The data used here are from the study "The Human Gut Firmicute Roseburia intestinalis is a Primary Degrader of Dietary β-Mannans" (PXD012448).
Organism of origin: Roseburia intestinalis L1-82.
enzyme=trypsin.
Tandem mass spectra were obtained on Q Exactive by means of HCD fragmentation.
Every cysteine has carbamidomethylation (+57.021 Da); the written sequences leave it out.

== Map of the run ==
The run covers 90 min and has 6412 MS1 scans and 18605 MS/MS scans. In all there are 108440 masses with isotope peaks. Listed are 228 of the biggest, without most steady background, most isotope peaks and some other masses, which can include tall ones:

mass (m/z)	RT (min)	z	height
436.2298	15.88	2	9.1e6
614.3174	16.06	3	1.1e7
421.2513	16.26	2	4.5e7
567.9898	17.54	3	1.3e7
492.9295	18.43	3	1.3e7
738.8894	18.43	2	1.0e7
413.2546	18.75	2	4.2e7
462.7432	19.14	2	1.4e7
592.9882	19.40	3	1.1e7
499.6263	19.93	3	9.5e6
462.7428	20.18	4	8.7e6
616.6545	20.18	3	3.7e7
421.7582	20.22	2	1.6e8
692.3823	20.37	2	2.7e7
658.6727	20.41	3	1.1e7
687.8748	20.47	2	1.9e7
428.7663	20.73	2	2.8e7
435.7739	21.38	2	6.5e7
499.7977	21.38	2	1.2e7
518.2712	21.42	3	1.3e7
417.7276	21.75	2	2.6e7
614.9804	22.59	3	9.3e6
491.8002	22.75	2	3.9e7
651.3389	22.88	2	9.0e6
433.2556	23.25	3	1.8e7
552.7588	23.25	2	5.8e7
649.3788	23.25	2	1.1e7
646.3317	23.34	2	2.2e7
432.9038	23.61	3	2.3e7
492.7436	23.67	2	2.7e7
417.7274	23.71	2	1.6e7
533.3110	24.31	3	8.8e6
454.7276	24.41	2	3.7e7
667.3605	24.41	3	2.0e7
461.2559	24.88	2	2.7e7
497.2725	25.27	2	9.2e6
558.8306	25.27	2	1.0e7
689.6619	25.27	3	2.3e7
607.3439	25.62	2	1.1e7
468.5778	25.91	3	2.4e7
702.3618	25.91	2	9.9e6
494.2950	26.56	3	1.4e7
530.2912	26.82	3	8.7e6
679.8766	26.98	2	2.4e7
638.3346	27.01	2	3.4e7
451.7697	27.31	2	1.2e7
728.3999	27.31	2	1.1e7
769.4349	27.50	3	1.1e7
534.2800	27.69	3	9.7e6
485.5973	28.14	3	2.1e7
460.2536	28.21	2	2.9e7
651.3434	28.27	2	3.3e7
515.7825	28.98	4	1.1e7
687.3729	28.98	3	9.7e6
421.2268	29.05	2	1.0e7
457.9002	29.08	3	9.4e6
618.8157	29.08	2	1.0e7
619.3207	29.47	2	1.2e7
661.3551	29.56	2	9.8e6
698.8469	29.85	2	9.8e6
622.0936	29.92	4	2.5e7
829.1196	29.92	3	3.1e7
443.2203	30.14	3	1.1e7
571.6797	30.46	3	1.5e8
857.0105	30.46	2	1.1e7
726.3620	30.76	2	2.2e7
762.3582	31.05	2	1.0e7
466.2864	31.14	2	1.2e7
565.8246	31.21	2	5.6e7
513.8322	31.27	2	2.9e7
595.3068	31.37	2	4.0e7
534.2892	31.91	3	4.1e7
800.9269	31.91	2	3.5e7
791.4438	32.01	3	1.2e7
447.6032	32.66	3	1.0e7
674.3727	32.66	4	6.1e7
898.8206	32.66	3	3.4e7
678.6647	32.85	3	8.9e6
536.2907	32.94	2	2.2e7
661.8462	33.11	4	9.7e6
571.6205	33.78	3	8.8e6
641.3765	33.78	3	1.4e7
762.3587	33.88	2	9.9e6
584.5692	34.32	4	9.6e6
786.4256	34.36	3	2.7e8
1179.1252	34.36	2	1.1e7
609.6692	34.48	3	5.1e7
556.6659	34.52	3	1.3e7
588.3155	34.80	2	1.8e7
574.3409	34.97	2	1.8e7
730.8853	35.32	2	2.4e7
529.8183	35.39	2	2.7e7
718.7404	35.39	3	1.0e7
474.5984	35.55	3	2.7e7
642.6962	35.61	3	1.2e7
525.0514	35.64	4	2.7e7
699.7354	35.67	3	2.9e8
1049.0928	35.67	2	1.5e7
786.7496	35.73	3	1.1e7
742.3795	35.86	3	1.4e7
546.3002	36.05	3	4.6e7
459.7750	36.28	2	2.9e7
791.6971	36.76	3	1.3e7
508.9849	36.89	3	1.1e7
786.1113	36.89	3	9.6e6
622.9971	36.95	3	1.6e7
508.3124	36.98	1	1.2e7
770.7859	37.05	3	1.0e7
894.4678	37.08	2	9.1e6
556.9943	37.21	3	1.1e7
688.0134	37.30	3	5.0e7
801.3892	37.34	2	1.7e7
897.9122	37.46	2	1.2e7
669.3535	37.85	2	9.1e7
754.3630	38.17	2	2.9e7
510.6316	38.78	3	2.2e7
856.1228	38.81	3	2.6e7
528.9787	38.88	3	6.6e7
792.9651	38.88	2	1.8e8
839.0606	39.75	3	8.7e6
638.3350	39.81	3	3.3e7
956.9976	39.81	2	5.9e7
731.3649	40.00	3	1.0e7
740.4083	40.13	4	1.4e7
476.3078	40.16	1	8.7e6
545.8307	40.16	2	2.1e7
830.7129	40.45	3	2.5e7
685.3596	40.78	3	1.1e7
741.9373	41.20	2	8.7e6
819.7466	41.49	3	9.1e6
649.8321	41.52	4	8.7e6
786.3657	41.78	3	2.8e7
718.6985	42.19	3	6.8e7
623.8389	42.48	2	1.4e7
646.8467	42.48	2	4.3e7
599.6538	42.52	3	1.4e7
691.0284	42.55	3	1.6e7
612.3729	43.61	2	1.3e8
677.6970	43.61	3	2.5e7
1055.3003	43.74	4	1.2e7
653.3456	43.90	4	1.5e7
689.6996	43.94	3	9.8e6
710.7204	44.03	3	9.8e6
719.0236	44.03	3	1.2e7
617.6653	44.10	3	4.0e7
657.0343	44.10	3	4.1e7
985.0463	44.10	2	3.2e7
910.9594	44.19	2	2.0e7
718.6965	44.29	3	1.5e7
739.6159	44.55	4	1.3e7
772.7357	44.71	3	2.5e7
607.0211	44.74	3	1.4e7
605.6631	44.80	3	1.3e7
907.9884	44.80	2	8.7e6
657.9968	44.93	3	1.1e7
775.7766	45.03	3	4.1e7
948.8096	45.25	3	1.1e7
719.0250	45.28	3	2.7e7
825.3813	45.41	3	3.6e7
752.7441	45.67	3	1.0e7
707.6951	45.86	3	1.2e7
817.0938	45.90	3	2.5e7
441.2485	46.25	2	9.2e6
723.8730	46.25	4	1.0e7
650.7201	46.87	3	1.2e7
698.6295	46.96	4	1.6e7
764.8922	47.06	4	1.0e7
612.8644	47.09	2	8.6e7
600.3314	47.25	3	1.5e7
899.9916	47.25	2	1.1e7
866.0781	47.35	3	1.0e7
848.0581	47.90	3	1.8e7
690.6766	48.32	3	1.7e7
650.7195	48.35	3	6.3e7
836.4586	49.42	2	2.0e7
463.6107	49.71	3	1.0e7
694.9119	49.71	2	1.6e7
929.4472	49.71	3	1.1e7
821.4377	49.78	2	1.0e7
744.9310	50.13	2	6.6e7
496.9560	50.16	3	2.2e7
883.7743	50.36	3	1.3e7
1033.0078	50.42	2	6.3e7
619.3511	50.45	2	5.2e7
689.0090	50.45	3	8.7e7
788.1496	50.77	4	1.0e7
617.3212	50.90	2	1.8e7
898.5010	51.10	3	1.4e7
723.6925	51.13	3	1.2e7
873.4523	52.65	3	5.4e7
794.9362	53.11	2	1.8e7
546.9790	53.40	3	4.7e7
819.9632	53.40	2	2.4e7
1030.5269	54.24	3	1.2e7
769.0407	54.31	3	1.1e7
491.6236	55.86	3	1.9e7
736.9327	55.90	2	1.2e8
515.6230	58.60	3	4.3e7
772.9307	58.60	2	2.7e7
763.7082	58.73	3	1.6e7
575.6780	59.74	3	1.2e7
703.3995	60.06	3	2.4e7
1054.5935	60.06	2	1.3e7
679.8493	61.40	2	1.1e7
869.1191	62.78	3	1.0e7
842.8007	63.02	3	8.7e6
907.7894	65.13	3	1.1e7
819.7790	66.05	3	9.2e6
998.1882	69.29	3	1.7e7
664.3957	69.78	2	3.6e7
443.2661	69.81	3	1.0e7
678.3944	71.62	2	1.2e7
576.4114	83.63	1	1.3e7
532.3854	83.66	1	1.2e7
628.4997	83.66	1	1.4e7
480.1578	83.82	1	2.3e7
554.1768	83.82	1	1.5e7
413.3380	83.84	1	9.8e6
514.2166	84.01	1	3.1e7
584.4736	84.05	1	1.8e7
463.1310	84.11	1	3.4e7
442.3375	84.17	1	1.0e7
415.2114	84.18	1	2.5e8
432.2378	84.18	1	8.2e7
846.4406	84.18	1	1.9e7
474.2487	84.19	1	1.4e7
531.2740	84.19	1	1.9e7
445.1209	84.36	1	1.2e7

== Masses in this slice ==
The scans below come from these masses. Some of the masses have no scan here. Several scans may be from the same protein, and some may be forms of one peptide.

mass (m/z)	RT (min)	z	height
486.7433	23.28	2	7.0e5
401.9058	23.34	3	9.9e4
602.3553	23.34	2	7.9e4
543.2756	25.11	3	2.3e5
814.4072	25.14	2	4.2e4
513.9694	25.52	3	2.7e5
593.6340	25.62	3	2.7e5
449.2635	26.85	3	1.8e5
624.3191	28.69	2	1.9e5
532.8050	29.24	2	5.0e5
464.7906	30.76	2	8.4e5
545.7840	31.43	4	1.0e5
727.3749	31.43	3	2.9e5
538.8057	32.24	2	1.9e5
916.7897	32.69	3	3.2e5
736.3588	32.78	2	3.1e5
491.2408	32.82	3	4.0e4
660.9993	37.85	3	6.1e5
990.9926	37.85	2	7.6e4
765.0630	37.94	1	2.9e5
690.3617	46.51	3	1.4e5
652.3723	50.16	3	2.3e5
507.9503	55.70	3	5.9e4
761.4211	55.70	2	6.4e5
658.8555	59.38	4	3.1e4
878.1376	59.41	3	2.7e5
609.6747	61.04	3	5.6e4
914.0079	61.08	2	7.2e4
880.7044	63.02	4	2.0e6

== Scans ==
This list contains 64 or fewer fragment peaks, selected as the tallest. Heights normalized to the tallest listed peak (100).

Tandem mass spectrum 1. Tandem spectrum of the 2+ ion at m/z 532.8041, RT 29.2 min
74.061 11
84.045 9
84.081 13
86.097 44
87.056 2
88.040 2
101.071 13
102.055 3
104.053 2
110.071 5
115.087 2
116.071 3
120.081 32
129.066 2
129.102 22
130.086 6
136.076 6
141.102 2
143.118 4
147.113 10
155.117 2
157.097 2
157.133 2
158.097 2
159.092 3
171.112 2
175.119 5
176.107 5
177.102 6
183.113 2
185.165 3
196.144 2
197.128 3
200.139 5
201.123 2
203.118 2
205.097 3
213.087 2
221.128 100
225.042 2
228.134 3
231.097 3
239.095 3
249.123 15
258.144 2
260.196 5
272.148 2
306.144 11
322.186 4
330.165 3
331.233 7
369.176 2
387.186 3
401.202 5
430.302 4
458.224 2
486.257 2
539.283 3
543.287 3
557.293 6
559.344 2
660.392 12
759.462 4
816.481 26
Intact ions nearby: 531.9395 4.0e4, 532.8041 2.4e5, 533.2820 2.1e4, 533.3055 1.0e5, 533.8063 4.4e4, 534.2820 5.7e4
Marked peaks: {"147.113": "y1 +K", "260.196": "y2 +I", "331.233": "y3 +A", "430.302": "y4 +V", "559.344": "y5 +E", "660.392": "y6 +T", "759.462": "y7 +V", "816.481": "y8 +G", "249.123": "b2 +TF", "306.144": "b3 +G", "129.102": "y1-18", "130.086": "y1-17", "322.186": "y6-17^2", "74.061": "a1", "221.128": "a2", "143.118": "int(VA-28)", "157.097": "int(GV)", "171.112": "int(VA)", "177.102": "int(FG-28)", "183.113": "int(VT-18)", "201.123": "int(VT)", "205.097": "int(FG)", "213.087": "int(TE-18)", "231.097": "int(TE)", "258.144": "int(GVT)", "330.165": "int(VTE)", "387.186": "int(GVTE)", "401.202": "int(TEVA)", "84.045": "imm(E-18)", "84.081": "imm(K-17)", "86.097": "imm(L/I)", "102.055": "imm(E)", "120.081": "imm(F)"}
Putative peptide: TFGVTEVAIK, almost certain

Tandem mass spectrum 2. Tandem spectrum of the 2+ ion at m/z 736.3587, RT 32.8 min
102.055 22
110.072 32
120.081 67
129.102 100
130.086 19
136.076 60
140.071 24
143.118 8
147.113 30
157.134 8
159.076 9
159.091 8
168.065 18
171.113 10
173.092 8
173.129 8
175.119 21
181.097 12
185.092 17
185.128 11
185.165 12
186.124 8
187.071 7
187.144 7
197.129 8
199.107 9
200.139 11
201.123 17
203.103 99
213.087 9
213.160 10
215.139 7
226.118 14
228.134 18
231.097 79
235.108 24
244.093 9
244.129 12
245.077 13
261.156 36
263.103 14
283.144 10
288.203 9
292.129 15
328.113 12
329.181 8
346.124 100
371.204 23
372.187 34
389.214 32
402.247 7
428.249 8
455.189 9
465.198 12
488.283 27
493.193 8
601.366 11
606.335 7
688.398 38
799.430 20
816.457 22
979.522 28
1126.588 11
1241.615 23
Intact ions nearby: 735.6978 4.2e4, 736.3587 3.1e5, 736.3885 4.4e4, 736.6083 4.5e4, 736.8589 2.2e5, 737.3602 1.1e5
Marked peaks: {"147.113": "y1 +K", "261.156": "y2 +N", "389.214": "y3 +Q", "488.283": "y4 +V", "601.366": "y5 +L", "688.398": "y6 +S", "816.457": "y7 +Q", "979.522": "y8 +Y", "1126.588": "y9 +F", "1241.615": "y10 +D", "231.097": "b2 +TE", "346.124": "b3 +D", "493.193": "b4 +F", "129.102": "y1-18", "130.086": "y1-17", "244.129": "y2-17", "371.204": "y3-18", "372.187": "y3-17", "799.430": "y7-17", "213.087": "b2-18", "328.113": "b3-18", "203.103": "a2", "465.198": "a4", "173.129": "int(SL-28)", "185.165": "int(LV-28)", "200.139": "int(VQ-28)", "201.123": "int(SL)", "213.160": "int(LV)", "228.134": "int(VQ)", "235.108": "int(DF-28)", "245.077": "int(ED)", "263.103": "int(DF)", "292.129": "int(YQ)", "329.181": "int(QSL)", "428.249": "int(QSLV)", "102.055": "imm(E)", "120.081": "imm(F)", "136.076": "imm(Y)"}
Putative peptide: TEDFYQSLVQNK, almost certain

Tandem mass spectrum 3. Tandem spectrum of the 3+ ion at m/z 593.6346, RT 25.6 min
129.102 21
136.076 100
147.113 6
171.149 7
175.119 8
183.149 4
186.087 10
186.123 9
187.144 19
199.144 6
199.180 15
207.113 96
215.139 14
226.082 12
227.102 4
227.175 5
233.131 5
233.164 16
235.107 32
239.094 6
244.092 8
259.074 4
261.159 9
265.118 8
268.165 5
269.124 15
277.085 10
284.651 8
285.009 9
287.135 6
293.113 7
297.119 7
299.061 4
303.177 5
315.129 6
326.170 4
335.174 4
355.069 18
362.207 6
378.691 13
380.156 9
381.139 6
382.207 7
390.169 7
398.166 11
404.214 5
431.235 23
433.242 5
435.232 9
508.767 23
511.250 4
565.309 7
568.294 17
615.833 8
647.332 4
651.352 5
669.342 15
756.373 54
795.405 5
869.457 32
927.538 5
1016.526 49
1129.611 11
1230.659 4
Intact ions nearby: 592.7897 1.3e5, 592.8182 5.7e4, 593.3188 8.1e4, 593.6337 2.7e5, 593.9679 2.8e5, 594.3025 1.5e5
Marked peaks: {"175.119": "y1 +R", "303.177": "y3 +AG", "431.235": "y5 +GA", "568.294": "y6 +H", "284.651": "y6^2", "669.342": "y7 +T", "335.174": "y7^2", "756.373": "y8 +S", "378.691": "y8^2", "869.457": "y9 +I", "435.232": "y9^2", "1016.526": "y10 +F", "508.767": "y10^2", "1129.611": "y11 +I", "565.309": "y11^2", "1230.659": "y12 +T", "615.833": "y12^2", "651.352": "y13^2 +A", "235.107": "b2 +AY", "326.170": "y7-18^2", "207.113": "a2", "186.087": "int(NA)", "187.144": "int(TI-28)", "215.139": "int(TI)", "226.082": "int(EN-18)", "233.164": "int(IF-28)", "244.092": "int(EN)", "261.159": "int(IF)", "265.118": "int(YE-28)", "269.124": "int(NAT-18)", "287.135": "int(NAT)", "293.113": "int(YE)", "297.119": "int(ENA-18)", "315.129": "int(ENA)", "362.207": "int(TIF)", "433.242": "int(ATIF)", "136.076": "imm(Y)"}
Putative peptide: AYENATIFISTHGAAGR, almost certain

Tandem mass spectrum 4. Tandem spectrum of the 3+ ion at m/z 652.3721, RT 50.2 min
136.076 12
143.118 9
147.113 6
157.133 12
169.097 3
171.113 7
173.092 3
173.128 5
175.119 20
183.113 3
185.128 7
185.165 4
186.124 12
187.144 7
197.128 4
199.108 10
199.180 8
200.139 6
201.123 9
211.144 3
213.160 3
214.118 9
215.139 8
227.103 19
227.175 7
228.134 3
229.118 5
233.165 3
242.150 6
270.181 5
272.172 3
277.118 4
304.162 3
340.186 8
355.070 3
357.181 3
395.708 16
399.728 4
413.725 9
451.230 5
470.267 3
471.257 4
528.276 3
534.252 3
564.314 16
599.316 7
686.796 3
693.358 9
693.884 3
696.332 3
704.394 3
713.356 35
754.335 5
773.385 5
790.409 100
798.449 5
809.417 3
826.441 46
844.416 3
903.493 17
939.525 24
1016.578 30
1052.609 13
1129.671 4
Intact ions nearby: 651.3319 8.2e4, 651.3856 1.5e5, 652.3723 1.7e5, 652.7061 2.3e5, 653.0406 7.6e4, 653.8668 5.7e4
Marked peaks: {"175.119": "y1 +R", "304.162": "y2 +E", "451.230": "y3 +F", "564.314": "y4 +L", "693.358": "y5 +E", "790.409": "y6 +P", "395.708": "y6^2", "903.493": "y7 +L", "1016.578": "y8 +L", "1129.671": "y9 +I", "200.139": "b2 +KA", "471.257": "b5 +AAE", "528.276": "b6 +G", "599.316": "b7 +A", "713.356": "b8 +N", "357.181": "b8^2", "826.441": "b9 +I", "413.725": "b9^2", "939.525": "b10 +I", "470.267": "b10^2", "1052.609": "b11 +L", "773.385": "y6-17", "798.449": "y14-18^2", "183.113": "b2-17", "696.332": "b8-17", "809.417": "b9-17", "199.108": "int(PE-28)", "199.180": "int(II-28)", "211.144": "int(LP)", "214.118": "int(AAA)", "227.103": "int(PE)", "227.175": "int(II)", "228.134": "int(NI)", "277.118": "int(FE)", "340.186": "int(LPE)"}
Putative peptide: KAAAEGANIILLPELFER, almost certain

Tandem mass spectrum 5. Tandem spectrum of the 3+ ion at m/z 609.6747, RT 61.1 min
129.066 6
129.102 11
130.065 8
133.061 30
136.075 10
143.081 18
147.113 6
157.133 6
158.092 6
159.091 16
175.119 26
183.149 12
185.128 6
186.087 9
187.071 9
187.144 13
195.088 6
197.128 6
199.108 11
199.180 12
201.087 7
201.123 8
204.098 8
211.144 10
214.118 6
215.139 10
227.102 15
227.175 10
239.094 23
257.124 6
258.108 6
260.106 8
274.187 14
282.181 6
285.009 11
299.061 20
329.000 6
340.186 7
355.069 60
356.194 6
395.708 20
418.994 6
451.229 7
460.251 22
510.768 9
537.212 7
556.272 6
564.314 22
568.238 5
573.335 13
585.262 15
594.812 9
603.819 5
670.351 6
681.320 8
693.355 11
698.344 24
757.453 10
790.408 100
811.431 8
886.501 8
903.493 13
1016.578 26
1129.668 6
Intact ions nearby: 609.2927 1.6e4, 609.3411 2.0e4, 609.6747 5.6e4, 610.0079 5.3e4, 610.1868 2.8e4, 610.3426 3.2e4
Relative to scan 4, this peptide measures about 128.09 Da lighter. The peaks in common include that scan's y3, y4, y5, y6, y6^2, y7, y8 and y9. Shifted by that mass: scan 4's b8 to 585.262 (b7 here), b9 to 698.344 (b8 here), b10 to 811.431 (b9 here).
Marked peaks: {"175.119": "y1 +R", "451.229": "y3 +FE", "564.314": "y4 +L", "693.355": "y5 +E", "790.408": "y6 +P", "395.708": "y6^2", "903.493": "y7 +L", "1016.578": "y8 +L", "1129.668": "y9 +I", "143.081": "b2 +AA", "214.118": "b3 +A", "585.262": "b7", "698.344": "b8 +I", "811.431": "b9 +I", "158.092": "y1-17", "568.238": "b7-17", "681.320": "b8-17", "670.351": "a8", "258.108": "int(AEG)", "340.186": "int(LPE)", "356.194": "int(GANI)"}
Putative peptide: AAAEGANIILLPELFER, almost certain

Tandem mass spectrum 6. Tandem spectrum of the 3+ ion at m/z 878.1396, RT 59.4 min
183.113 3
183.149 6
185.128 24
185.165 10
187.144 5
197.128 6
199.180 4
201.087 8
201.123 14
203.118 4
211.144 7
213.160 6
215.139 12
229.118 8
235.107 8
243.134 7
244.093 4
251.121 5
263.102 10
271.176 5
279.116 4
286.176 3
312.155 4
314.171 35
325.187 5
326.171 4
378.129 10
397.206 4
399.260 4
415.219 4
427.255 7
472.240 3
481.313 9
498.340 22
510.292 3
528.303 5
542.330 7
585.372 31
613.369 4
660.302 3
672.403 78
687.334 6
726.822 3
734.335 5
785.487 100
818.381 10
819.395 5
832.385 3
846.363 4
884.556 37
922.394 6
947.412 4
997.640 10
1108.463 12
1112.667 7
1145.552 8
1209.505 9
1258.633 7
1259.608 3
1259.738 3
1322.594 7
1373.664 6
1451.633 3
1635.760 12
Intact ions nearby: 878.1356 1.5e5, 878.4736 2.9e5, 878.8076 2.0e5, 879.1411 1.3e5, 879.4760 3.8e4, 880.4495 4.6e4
Marked peaks: {"498.340": "y4", "585.372": "y5 +S", "672.403": "y6 +S", "785.487": "y7 +I", "884.556": "y8 +V", "997.640": "y9 +L", "1112.667": "y10 +D", "1259.738": "y11 +F", "185.128": "b2 +LA", "314.171": "b3 +E", "427.255": "b4 +L", "528.303": "b5 +T", "1145.552": "b11", "1258.633": "b12 +I", "1373.664": "b13 +D", "687.334": "b13^2", "1635.760": "b15 +FD", "818.381": "b15^2", "271.176": "y2-17", "481.313": "y4-17", "510.292": "b5-18", "286.176": "a3", "399.260": "a4", "183.113": "int(IS-18)", "183.149": "int(PL-28)", "185.165": "int(LV-28)", "187.144": "int(LT-28)", "197.128": "int(LT-18)", "201.087": "int(AE)", "201.123": "int(IS)", "211.144": "int(PL)", "213.160": "int(LV)", "215.139": "int(LT)", "229.118": "int(DI)", "235.107": "int(DF-28)", "243.134": "int(EL)", "244.093": "int(GEG)", "263.102": "int(DF)", "378.129": "int(DFD)", "415.219": "int(AELT)", "472.240": "int(KDID)"}
Putative peptide: LAELTGEGMKDIDFDLVISSPLIR, almost certain

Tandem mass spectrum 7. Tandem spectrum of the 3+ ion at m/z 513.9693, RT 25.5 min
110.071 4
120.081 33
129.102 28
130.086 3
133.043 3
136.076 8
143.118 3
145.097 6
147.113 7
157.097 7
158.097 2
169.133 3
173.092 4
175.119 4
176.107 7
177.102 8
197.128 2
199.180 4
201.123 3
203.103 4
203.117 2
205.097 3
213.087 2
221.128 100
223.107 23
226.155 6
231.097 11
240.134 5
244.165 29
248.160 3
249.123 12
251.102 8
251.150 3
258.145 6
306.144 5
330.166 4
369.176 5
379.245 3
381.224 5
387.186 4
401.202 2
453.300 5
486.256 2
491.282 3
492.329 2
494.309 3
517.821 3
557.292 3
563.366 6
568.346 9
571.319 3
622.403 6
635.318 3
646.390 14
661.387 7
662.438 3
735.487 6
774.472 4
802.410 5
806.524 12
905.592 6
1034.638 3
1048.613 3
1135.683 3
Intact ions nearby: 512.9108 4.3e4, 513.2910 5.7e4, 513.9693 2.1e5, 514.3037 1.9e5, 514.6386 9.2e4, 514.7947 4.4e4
Relative to scan 1, the neutral mass is about 475.29 Da heavier. The peaks in common include scan 1's b2, b3 and y1. Moved by the same mass: scan 1's y2 to 735.487 (y6 here), y3 to 806.524 (y7 here), y4 to 905.592 (y8 here), y5 to 1034.638 (y9 here), y6 to 1135.683 (y10 here).
Marked peaks: {"147.113": "y1 +K", "244.165": "y2 +P", "381.224": "y3 +H", "494.309": "y4 +L", "622.403": "y5 +K", "735.487": "y6 +I", "806.524": "y7 +A", "905.592": "y8 +V", "453.300": "y8^2", "1034.638": "y9 +E", "517.821": "y9^2", "1135.683": "y10 +T", "568.346": "y10^2", "646.390": "y12^2 +GV", "249.123": "b2 +TF", "306.144": "b3 +G", "129.102": "y1-18", "130.086": "y1-17", "226.155": "y2-18", "221.128": "a2", "157.097": "int(GV)", "177.102": "int(FG-28)", "201.123": "int(VT)", "203.103": "int(TE-28)", "205.097": "int(FG)", "213.087": "int(TE-18)", "231.097": "int(TE)", "240.134": "int(GVT-18)", "251.150": "int(LH)", "258.145": "int(GVT)", "330.166": "int(VTE)", "379.245": "int(KLH)", "387.186": "int(GVTE)", "401.202": "int(TEVA)", "492.329": "int(IKLH)", "110.071": "imm(H)", "120.081": "imm(F)"}
Putative peptide: TFGVTEVAIKLHPK, almost certain

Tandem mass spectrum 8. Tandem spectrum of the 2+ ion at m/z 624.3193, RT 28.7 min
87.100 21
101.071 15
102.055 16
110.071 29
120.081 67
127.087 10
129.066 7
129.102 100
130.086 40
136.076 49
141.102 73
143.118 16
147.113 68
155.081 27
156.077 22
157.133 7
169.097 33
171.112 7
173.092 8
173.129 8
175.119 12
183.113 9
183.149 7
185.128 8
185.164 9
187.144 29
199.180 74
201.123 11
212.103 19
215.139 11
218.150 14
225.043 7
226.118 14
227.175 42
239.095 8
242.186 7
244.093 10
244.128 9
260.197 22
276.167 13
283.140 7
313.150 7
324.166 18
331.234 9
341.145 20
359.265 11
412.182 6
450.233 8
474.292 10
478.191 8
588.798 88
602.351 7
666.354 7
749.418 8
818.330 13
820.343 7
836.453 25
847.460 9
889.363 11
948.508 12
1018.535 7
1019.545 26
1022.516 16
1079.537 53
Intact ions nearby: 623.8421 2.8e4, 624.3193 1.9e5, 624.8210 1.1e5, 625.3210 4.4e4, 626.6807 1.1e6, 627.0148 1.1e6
Marked peaks: {"147.113": "y1 +K", "260.197": "y2 +L", "359.265": "y3 +V", "474.292": "y4 +D", "602.351": "y5 +Q", "749.418": "y6 +F", "836.453": "y7 +S", "1022.516": "y9 +GE", "1079.537": "y10 +G", "588.798": "y11^2 +P", "169.097": "b2 +AP", "226.118": "b3 +G", "283.140": "b4 +G", "412.182": "b5 +E", "889.363": "b9", "129.102": "y1-18", "130.086": "y1-17", "242.186": "y2-18", "141.102": "a2", "127.087": "int(PG-28)", "155.081": "int(PG)", "212.103": "int(PGG)", "244.093": "int(QD)", "341.145": "int(PGGE)", "478.191": "int(SFQD)", "101.071": "imm(Q)", "102.055": "imm(E)", "120.081": "imm(F)"}
Putative peptide: APGGESFQDVLK, almost certain

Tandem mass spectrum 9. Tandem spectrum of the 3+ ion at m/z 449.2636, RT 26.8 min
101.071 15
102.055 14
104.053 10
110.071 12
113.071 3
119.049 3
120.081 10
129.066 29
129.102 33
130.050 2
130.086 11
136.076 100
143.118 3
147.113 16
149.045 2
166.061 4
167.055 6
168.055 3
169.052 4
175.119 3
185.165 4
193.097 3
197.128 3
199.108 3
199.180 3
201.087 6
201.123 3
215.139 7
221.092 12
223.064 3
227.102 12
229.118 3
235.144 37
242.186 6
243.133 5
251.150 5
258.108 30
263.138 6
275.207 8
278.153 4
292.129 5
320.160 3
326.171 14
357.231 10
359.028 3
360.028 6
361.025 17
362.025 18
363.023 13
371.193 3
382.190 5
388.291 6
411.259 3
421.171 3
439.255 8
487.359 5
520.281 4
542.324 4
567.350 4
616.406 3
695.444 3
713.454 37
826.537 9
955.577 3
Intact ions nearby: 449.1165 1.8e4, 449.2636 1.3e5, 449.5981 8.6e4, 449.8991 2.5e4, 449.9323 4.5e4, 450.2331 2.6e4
Marked peaks: {"147.113": "y1 +K", "275.207": "y2 +K", "388.291": "y3 +L", "487.359": "y4 +V", "616.406": "y5 +E", "713.454": "y6 +P", "357.231": "y6^2", "826.537": "y7 +L", "955.577": "y8 +E", "542.324": "y10^2 +GA", "263.138": "b2 +VY", "320.160": "b3 +G", "129.102": "y1-18", "130.086": "y1-17", "695.444": "y6-18", "235.144": "a2", "101.071": "int(GA-28)", "129.066": "int(GA)", "193.097": "int(YG-28)", "199.108": "int(PE-28)", "201.087": "int(AE)", "201.123": "int(EV-28)", "215.139": "int(EL-28)", "221.092": "int(YG)", "227.102": "int(PE)", "229.118": "int(EV)", "242.186": "int(LK)", "243.133": "int(EL)", "258.108": "int(GAE)", "292.129": "int(YGA)", "326.171": "int(PEV)", "371.193": "int(GAEL)", "421.171": "int(YGAE)", "439.255": "int(LPEV)", "567.350": "int(PEVLK)", "102.055": "imm(E)", "136.076": "imm(Y)"}
Putative peptide: VYGAELPEVLKK, almost certain

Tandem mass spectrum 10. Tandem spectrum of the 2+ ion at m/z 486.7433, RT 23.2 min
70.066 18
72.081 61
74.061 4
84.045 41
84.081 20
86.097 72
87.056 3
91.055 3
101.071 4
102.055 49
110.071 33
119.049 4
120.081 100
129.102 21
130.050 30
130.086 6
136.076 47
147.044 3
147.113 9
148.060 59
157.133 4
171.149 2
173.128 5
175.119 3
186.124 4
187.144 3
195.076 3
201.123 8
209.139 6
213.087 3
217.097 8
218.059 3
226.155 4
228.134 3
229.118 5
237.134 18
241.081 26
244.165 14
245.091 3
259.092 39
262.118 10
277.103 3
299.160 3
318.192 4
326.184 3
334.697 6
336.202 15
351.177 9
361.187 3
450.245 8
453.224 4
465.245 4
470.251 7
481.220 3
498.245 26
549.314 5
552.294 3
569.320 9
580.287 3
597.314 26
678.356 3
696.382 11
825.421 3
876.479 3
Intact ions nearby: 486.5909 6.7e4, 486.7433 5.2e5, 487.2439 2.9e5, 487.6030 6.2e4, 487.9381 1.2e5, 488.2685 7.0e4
Marked peaks: {"148.060": "y1 +E", "277.103": "y2 +E", "262.118": "b2 +FN", "361.187": "b3 +V", "498.245": "b4 +H", "597.314": "b5 +V", "299.160": "b5^2", "696.382": "b6 +V", "825.421": "b7 +E", "130.050": "y1-18", "259.092": "y2-18", "245.091": "b2-17", "481.220": "b4-17", "580.287": "b5-17", "470.251": "a4", "569.320": "a5", "201.123": "int(VE-28)", "209.139": "int(VH-28)", "229.118": "int(VE)", "237.134": "int(VH)", "336.202": "int(VHV)", "351.177": "int(NVH)", "450.245": "int(NVHV)", "465.245": "int(HVVE)", "72.081": "imm(V)", "84.045": "imm(E-18)", "87.056": "imm(N)", "102.055": "imm(E)", "110.071": "imm(H)", "120.081": "imm(F)"}
Putative peptide: FNVHVVEE, almost certain

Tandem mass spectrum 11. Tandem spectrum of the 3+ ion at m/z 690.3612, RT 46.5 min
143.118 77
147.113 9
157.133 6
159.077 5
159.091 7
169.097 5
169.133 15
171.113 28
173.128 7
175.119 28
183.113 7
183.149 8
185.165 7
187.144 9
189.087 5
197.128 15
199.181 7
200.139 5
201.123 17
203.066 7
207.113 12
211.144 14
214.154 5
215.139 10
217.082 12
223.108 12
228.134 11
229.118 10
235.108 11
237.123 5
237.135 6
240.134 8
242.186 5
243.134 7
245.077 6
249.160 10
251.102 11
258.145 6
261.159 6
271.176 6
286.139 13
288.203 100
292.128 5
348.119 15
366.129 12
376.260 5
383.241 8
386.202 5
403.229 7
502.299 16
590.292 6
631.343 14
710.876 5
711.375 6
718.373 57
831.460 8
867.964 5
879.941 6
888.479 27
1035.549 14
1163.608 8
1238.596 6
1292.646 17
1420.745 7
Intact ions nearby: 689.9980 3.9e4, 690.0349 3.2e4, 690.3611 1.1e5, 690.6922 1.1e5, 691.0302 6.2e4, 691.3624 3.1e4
Marked peaks: {"175.119": "y1 +R", "288.203": "y2 +I", "403.229": "y3 +D", "502.299": "y4 +V", "631.343": "y5 +E", "718.373": "y6 +S", "831.460": "y7 +I", "888.479": "y8 +G", "1035.549": "y9 +F", "1163.608": "y10 +Q", "1292.646": "y11 +E", "1420.745": "y12 +K", "710.876": "y12^2", "171.113": "b2 +GI", "286.139": "b3 +D", "1238.596": "b11", "271.176": "y2-17", "386.202": "y3-17", "143.118": "a2", "258.145": "a3", "173.128": "int(IS-28)", "183.113": "int(IS-18)", "189.087": "int(SE-28)", "201.123": "int(IS)", "203.066": "int(DS)", "217.082": "int(SE)", "223.108": "int(SY-28)", "229.118": "int(ID)", "242.186": "int(IK)", "251.102": "int(SY)", "348.119": "int(DSY-18)", "366.129": "int(DSY)", "711.375": "y12^2 13C"}
Putative peptide: GIDSYIKEQFGISEVDIR, almost certain

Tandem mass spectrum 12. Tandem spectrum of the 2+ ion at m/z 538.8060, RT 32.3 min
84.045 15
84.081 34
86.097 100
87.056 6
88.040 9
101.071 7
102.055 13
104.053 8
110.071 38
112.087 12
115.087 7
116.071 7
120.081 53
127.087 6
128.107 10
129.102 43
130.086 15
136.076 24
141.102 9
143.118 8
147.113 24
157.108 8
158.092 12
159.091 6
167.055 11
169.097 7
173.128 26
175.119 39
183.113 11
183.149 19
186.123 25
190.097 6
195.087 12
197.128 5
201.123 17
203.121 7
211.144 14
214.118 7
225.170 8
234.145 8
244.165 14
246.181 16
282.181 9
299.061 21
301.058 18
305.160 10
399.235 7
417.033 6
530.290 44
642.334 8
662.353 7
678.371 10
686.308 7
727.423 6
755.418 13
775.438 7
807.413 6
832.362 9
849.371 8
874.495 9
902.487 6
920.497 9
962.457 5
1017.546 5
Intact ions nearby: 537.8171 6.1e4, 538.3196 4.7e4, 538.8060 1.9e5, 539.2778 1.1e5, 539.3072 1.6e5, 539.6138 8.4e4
Marked peaks: {"175.119": "y1 +R", "678.371": "y5", "807.413": "y6 +E", "920.497": "y7 +L", "399.235": "b3 +RLE", "642.334": "b5 +WG", "755.418": "b6 +L", "902.487": "b7 +F", "157.108": "y1-18", "158.092": "y1-17", "305.160": "y2-17", "727.423": "a6", "874.495": "a7", "530.290": "prec-17^2", "84.045": "imm(E-18)", "86.097": "imm(L/I)", "102.055": "imm(E)", "112.087": "imm(R-17)", "120.081": "imm(F)", "159.091": "imm(W)"}
Putative peptide: RLEWGLFR, almost certain

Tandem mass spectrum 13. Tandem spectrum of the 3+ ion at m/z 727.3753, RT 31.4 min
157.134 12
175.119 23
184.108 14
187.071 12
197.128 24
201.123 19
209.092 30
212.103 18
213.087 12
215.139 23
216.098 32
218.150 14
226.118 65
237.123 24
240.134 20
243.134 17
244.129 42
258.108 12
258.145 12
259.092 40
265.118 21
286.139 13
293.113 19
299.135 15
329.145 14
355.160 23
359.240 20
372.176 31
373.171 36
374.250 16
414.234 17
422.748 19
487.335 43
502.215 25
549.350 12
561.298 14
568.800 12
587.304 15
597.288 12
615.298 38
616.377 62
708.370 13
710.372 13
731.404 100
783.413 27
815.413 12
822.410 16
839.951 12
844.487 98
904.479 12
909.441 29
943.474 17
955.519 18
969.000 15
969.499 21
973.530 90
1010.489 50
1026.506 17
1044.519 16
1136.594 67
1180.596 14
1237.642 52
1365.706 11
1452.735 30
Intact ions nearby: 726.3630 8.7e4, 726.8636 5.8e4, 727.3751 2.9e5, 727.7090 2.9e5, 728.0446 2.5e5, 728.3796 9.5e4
Marked peaks: {"218.150": "y2 +AK", "374.250": "y3 +R", "487.335": "y4 +L", "616.377": "y5 +E", "731.404": "y6 +D", "844.487": "y7 +L", "422.748": "y7^2", "973.530": "y8 +E", "1136.594": "y9 +Y", "568.800": "y9^2", "1237.642": "y10 +T", "1365.706": "y11 +Q", "1452.735": "y12 +S", "783.413": "y13^2 +L", "839.951": "y14^2 +I", "904.479": "y15^2 +E", "969.000": "y16^2 +E", "244.129": "b2 +DK", "373.171": "b3 +E", "502.215": "b4 +E", "615.298": "b5 +I", "815.413": "b7 +LS", "943.474": "b8 +Q", "1044.519": "b9 +T", "201.123": "y2-17", "414.234": "y7-17^2", "955.519": "y8-18", "226.118": "b2-18", "355.160": "b3-18", "597.288": "b5-18", "710.372": "b6-18", "1026.506": "b9-18", "587.304": "a5", "215.139": "int(EI-28)", "216.098": "int(SQ)", "237.123": "int(TY-28)", "240.134": "int(KE-18)", "243.134": "int(EI)", "258.145": "int(KE)", "259.092": "int(EE)", "265.118": "int(TY)", "293.113": "int(YE)", "372.176": "int(EEI)", "969.499": "y16^2 13C"}
Putative peptide: DKEEILSQTYELDELRAK, almost certain

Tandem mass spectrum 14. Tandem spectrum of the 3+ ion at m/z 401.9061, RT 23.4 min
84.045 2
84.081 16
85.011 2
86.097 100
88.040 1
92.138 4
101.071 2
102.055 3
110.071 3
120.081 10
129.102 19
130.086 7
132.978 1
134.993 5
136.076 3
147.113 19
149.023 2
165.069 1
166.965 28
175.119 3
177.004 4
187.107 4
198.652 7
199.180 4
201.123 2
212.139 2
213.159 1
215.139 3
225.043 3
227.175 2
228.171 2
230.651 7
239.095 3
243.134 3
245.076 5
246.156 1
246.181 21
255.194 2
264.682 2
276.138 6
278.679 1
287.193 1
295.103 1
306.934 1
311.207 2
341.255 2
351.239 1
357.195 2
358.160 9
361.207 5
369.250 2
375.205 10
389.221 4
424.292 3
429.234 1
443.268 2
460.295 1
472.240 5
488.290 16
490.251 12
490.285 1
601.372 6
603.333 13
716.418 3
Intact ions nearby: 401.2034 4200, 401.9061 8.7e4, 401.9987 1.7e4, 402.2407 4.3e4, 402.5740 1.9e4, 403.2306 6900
Marked peaks: {"147.113": "y1 +K", "246.181": "y2 +V", "361.207": "y3 +D", "490.251": "y4 +E", "603.333": "y5 +L", "716.418": "y6 +L", "276.138": "b2 +M[Oxidation]K", "375.205": "b3 +V", "488.290": "b4 +I", "601.372": "b5 +L", "129.102": "y1-18", "130.086": "y1-17", "228.171": "y2-18", "472.240": "y4-18", "212.139": "b2-64", "311.207": "b3-64", "357.195": "b3-18", "424.292": "b4-64", "460.295": "a4", "199.180": "int(IL-28)", "213.159": "int(VI)", "215.139": "int(LE-28)", "227.175": "int(IL)", "243.134": "int(LE)", "245.076": "int(ED)", "341.255": "int(KVI)", "358.160": "int(LED)", "84.045": "imm(E-18)", "84.081": "imm(K-17)", "86.097": "imm(L/I)", "88.040": "imm(D)", "102.055": "imm(E)"}
Putative peptide: M[Oxidation]KVILLEDVK, almost certain

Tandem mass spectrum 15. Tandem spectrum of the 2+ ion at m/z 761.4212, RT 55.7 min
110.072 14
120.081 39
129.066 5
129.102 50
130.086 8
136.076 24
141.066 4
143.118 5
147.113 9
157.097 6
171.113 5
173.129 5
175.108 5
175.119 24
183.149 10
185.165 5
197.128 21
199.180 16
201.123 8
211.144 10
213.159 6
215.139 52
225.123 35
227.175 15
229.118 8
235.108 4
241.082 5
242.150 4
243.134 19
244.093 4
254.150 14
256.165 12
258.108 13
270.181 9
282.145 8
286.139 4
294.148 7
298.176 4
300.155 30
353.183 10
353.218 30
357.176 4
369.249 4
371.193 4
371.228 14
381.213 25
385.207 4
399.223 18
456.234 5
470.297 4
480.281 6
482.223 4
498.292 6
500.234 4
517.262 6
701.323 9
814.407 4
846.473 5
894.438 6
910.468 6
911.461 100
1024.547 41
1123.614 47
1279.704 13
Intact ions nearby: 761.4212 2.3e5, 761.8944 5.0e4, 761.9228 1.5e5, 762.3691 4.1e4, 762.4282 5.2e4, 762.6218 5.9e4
Marked peaks: {"175.119": "y1 +R", "701.323": "y5", "814.407": "y6 +I", "911.461": "y7 +P", "456.234": "y7^2", "1024.547": "y8 +L", "1123.614": "y9 +V", "1279.704": "y11 +GV", "243.134": "b2 +EL", "300.155": "b3 +G", "399.223": "b4 +V", "498.292": "b5 +V", "894.438": "y7-17", "225.123": "b2-18", "282.145": "b3-18", "381.213": "b4-18", "480.281": "b5-18", "215.139": "a2", "371.228": "a4", "470.297": "a5", "129.102": "int(GV-28)", "143.118": "int(LG-28)", "157.097": "int(GV)", "171.113": "int(LG)", "173.129": "int(IS-28)", "183.149": "int(LP-28)", "185.165": "int(VL-28)", "201.123": "int(IS)", "211.144": "int(LP)", "213.159": "int(VL)", "235.108": "int(SF)", "256.165": "int(GVV)", "270.181": "int(LGV)", "298.176": "int(PIS)", "369.249": "int(LGVV)", "120.081": "imm(F)", "136.076": "imm(Y)"}
Putative peptide: ELGVVLPISFYER, almost certain

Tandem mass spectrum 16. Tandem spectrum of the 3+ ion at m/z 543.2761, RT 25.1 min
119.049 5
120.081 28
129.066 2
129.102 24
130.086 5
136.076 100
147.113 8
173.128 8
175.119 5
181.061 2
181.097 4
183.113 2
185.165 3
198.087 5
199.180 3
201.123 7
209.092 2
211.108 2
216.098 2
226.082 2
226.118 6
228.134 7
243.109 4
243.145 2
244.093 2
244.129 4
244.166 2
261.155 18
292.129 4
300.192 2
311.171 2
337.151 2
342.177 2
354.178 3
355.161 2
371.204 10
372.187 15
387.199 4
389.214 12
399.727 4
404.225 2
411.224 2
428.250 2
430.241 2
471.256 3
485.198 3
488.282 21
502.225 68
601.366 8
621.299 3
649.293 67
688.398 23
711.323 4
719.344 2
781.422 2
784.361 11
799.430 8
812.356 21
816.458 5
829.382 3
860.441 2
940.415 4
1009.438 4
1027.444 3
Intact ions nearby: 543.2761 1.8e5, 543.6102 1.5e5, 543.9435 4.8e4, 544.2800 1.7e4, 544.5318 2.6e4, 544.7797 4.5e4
Relative to scan 2, this peptide measures about 156.10 Da heavier. The peaks in common include that scan's y1, y2, y3, y4, y5, y6 and y7. Moved by the same mass: scan 2's b2 to 387.199 (b3 here), b3 to 502.225 (b4 here), b4 to 649.293 (b5 here).
Marked peaks: {"147.113": "y1 +K", "261.155": "y2 +N", "389.214": "y3 +Q", "488.282": "y4 +V", "601.366": "y5 +L", "688.398": "y6 +S", "816.458": "y7 +Q", "387.199": "b3 +RTE", "502.225": "b4 +D", "649.293": "b5 +F", "812.356": "b6 +Y", "940.415": "b7 +Q", "1027.444": "b8 +S", "129.102": "y1-18", "130.086": "y1-17", "243.145": "y2-18", "244.129": "y2-17", "371.204": "y3-18", "372.187": "y3-17", "471.256": "y4-17", "799.430": "y7-17", "399.727": "y7-18^2", "485.198": "b4-17", "1009.438": "b8-18", "621.299": "a5", "784.361": "a6", "173.128": "int(SL-28)", "183.113": "int(SL-18)", "198.087": "int(QS-18)", "201.123": "int(SL)", "216.098": "int(QS)", "228.134": "int(VQ)", "243.109": "int(QN)", "292.129": "int(YQ)", "300.192": "int(SLV)", "342.177": "int(VQN)", "428.250": "int(QSLV)", "120.081": "imm(F)", "136.076": "imm(Y)"}
Putative peptide: RTEDFYQSLVQNK, almost certain

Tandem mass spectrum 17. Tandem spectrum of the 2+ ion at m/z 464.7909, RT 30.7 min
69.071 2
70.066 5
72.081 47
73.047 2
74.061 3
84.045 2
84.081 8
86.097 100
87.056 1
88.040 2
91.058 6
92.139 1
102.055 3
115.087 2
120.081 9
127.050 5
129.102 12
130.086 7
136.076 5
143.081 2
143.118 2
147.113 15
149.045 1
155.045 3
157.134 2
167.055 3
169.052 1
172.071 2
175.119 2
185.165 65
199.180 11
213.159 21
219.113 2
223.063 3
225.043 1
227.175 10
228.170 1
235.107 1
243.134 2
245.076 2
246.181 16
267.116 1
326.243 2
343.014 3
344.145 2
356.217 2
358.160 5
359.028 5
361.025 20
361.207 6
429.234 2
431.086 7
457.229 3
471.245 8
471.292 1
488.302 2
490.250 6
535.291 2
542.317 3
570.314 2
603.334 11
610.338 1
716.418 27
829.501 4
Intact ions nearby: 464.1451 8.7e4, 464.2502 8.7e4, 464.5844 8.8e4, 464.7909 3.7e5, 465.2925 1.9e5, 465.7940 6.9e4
Against scan 14, this peptide measures about 275.13 Da lighter. The peaks in common include scan 14's y1, y2, y3, y4, y5 and y6. Shifted by that mass: scan 14's b4 to 213.159 (b2 here), b5 to 326.243 (b3 here).
Marked peaks: {"147.113": "y1 +K", "246.181": "y2 +V", "361.207": "y3 +D", "490.250": "y4 +E", "603.334": "y5 +L", "716.418": "y6 +L", "829.501": "y7 +I", "213.159": "b2 +VI", "326.243": "b3 +L", "129.102": "y1-18", "130.086": "y1-17", "228.170": "y2-18", "185.165": "a2", "199.180": "int(IL-28)", "227.175": "int(IL)", "243.134": "int(LE)", "245.076": "int(ED)", "344.145": "int(EDV)", "356.217": "int(LLE)", "358.160": "int(LED)", "457.229": "int(LEDV)", "471.245": "int(LLED)", "72.081": "imm(V)", "84.045": "imm(E-18)", "84.081": "imm(K-17)", "86.097": "imm(L/I)", "88.040": "imm(D)", "102.055": "imm(E)"}
Putative peptide: VILLEDVK, almost certain

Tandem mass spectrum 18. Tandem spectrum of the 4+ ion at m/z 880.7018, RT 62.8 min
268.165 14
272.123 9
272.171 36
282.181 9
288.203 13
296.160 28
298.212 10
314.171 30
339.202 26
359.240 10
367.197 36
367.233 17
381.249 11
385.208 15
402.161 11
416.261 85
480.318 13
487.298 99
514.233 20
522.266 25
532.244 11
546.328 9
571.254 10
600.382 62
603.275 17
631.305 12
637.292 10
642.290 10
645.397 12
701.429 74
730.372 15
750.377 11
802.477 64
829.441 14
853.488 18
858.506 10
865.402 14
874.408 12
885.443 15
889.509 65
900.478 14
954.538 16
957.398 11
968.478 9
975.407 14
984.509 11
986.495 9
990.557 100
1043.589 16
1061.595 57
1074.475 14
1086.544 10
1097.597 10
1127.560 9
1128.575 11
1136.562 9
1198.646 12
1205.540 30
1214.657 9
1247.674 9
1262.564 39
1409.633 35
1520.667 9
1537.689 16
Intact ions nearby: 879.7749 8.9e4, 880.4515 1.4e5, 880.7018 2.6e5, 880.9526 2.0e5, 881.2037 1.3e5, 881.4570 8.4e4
Marked peaks: no assignments
Putative peptide: none found
Several fragments fit a peptide of similar m/z: EALAM[Oxidation]GADEAVLVTDRVLGGADTWATSTTIAGALR, 4+, precursor 880.45. Ions: y2 288.203, b3 314.171, y3 359.240, b4 385.208, y4 416.261, y5 487.298, b5 532.244, y6 600.382, y7 701.429, y8 802.477, y9 889.509, b10 975.407, y10 990.557, y11 1061.595, b11 1074.475, y12 1247.674

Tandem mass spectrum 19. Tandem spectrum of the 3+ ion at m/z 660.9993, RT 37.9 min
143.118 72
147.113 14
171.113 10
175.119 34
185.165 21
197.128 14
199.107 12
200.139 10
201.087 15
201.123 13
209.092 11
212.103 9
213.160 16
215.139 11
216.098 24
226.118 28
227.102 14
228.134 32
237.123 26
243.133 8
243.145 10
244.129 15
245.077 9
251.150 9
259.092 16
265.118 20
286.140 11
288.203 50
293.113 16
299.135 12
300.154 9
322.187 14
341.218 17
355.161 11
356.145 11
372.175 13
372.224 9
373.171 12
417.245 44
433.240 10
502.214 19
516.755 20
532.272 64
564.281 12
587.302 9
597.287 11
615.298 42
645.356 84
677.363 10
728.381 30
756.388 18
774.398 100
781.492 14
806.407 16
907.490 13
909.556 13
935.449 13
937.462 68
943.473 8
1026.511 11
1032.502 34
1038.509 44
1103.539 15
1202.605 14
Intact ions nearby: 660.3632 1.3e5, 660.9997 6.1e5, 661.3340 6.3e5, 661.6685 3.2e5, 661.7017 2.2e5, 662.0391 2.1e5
Relative to scan 13, the neutral mass is about 199.13 Da lighter. The peaks in common include scan 13's b2, b3, b4, b5 and b8. Shifted by that mass: scan 13's y3 to 175.119 (y1 here), y4 to 288.203 (y2 here), y5 to 417.245 (y3 here), y6 to 532.272 (y4 here), y7 to 645.356 (y5 here).
Marked peaks: {"175.119": "y1 +R", "288.203": "y2 +L", "417.245": "y3 +E", "532.272": "y4 +D", "645.356": "y5 +L", "774.398": "y6 +E", "937.462": "y7 +Y", "1038.509": "y8 +T", "244.129": "b2 +DK", "373.171": "b3 +E", "502.214": "b4 +E", "615.298": "b5 +I", "728.381": "b6 +L", "943.473": "b8 +SQ", "756.388": "y6-18", "226.118": "b2-18", "227.102": "b2-17", "355.161": "b3-18", "356.145": "b3-17", "597.287": "b5-18", "1026.511": "b9-18", "587.302": "a5", "201.123": "int(LS)", "215.139": "int(EI-28)", "216.098": "int(SQ)", "237.123": "int(TY-28)", "243.133": "int(EI)", "245.077": "int(DE)", "259.092": "int(EE)", "265.118": "int(TY)", "293.113": "int(YE)", "372.175": "int(EEI)"}
Putative peptide: DKEEILSQTYELDELR, almost certain

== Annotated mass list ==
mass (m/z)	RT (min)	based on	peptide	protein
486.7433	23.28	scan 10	FNVHVVEE	rplI
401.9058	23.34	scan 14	M[Oxidation]KVILLEDVK	rplI
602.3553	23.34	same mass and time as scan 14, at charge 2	M[Oxidation]KVILLEDVK	rplI
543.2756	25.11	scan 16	RTEDFYQSLVQNK	pspA
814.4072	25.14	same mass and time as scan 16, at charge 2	RTEDFYQSLVQNK	pspA
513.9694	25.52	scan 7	TFGVTEVAIKLHPK	rplI
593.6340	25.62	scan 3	AYENATIFISTHGAAGR	pspA
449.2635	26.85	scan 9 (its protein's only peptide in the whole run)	VYGAELPEVLKK	Uncharacterized protein (C7G876) (rests on one peptide)
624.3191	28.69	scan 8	APGGESFQDVLK	pspA
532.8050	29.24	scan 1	TFGVTEVAIK	rplI
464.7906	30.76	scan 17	VILLEDVK	rplI
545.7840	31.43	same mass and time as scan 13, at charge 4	DKEEILSQTYELDELRAK	aguB
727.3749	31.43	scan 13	DKEEILSQTYELDELRAK	aguB
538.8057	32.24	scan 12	RLEWGLFR	aguB
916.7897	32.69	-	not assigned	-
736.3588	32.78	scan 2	TEDFYQSLVQNK	pspA
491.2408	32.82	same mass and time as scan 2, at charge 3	TEDFYQSLVQNK	pspA
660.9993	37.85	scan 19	DKEEILSQTYELDELR	aguB
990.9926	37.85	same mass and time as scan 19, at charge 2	DKEEILSQTYELDELR	aguB
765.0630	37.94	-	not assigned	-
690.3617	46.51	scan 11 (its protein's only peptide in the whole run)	GIDSYIKEQFGISEVDIR	mrnC (rests on one peptide)
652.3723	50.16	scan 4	KAAAEGANIILLPELFER	aguB
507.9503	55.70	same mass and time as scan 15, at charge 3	ELGVVLPISFYER	aguB
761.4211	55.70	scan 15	ELGVVLPISFYER	aguB
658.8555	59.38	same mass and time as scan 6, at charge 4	LAELTGEGMKDIDFDLVISSPLIR	pspA
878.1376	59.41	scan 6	LAELTGEGMKDIDFDLVISSPLIR	pspA
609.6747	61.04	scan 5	AAAEGANIILLPELFER	aguB
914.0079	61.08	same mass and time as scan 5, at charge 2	AAAEGANIILLPELFER	aguB
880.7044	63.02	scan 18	not assigned	-

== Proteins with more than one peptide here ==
- Scans 1, 7, 10, 14 and 17: 5 peptides of Large ribosomal subunit protein bL9 (rplI, C7G9C8). These scans cover residues 1-10, 123-136 and 141-148 of its 148 residues.
- Scans 2, 3, 6, 8 and 16: 5 peptides of Phosphoglycerate mutase family protein (pspA, C7G9S0). These scans cover residues 55-78 and 137-178 of its 226 residues.
- Scans 4, 5, 12, 13, 15 and 19: 6 peptides of N-carbamoyl-D-amino acid hydrolase (aguB, C7GAK0). These scans cover residues 30-47, 80-92 and 254-279 of its 296 residues.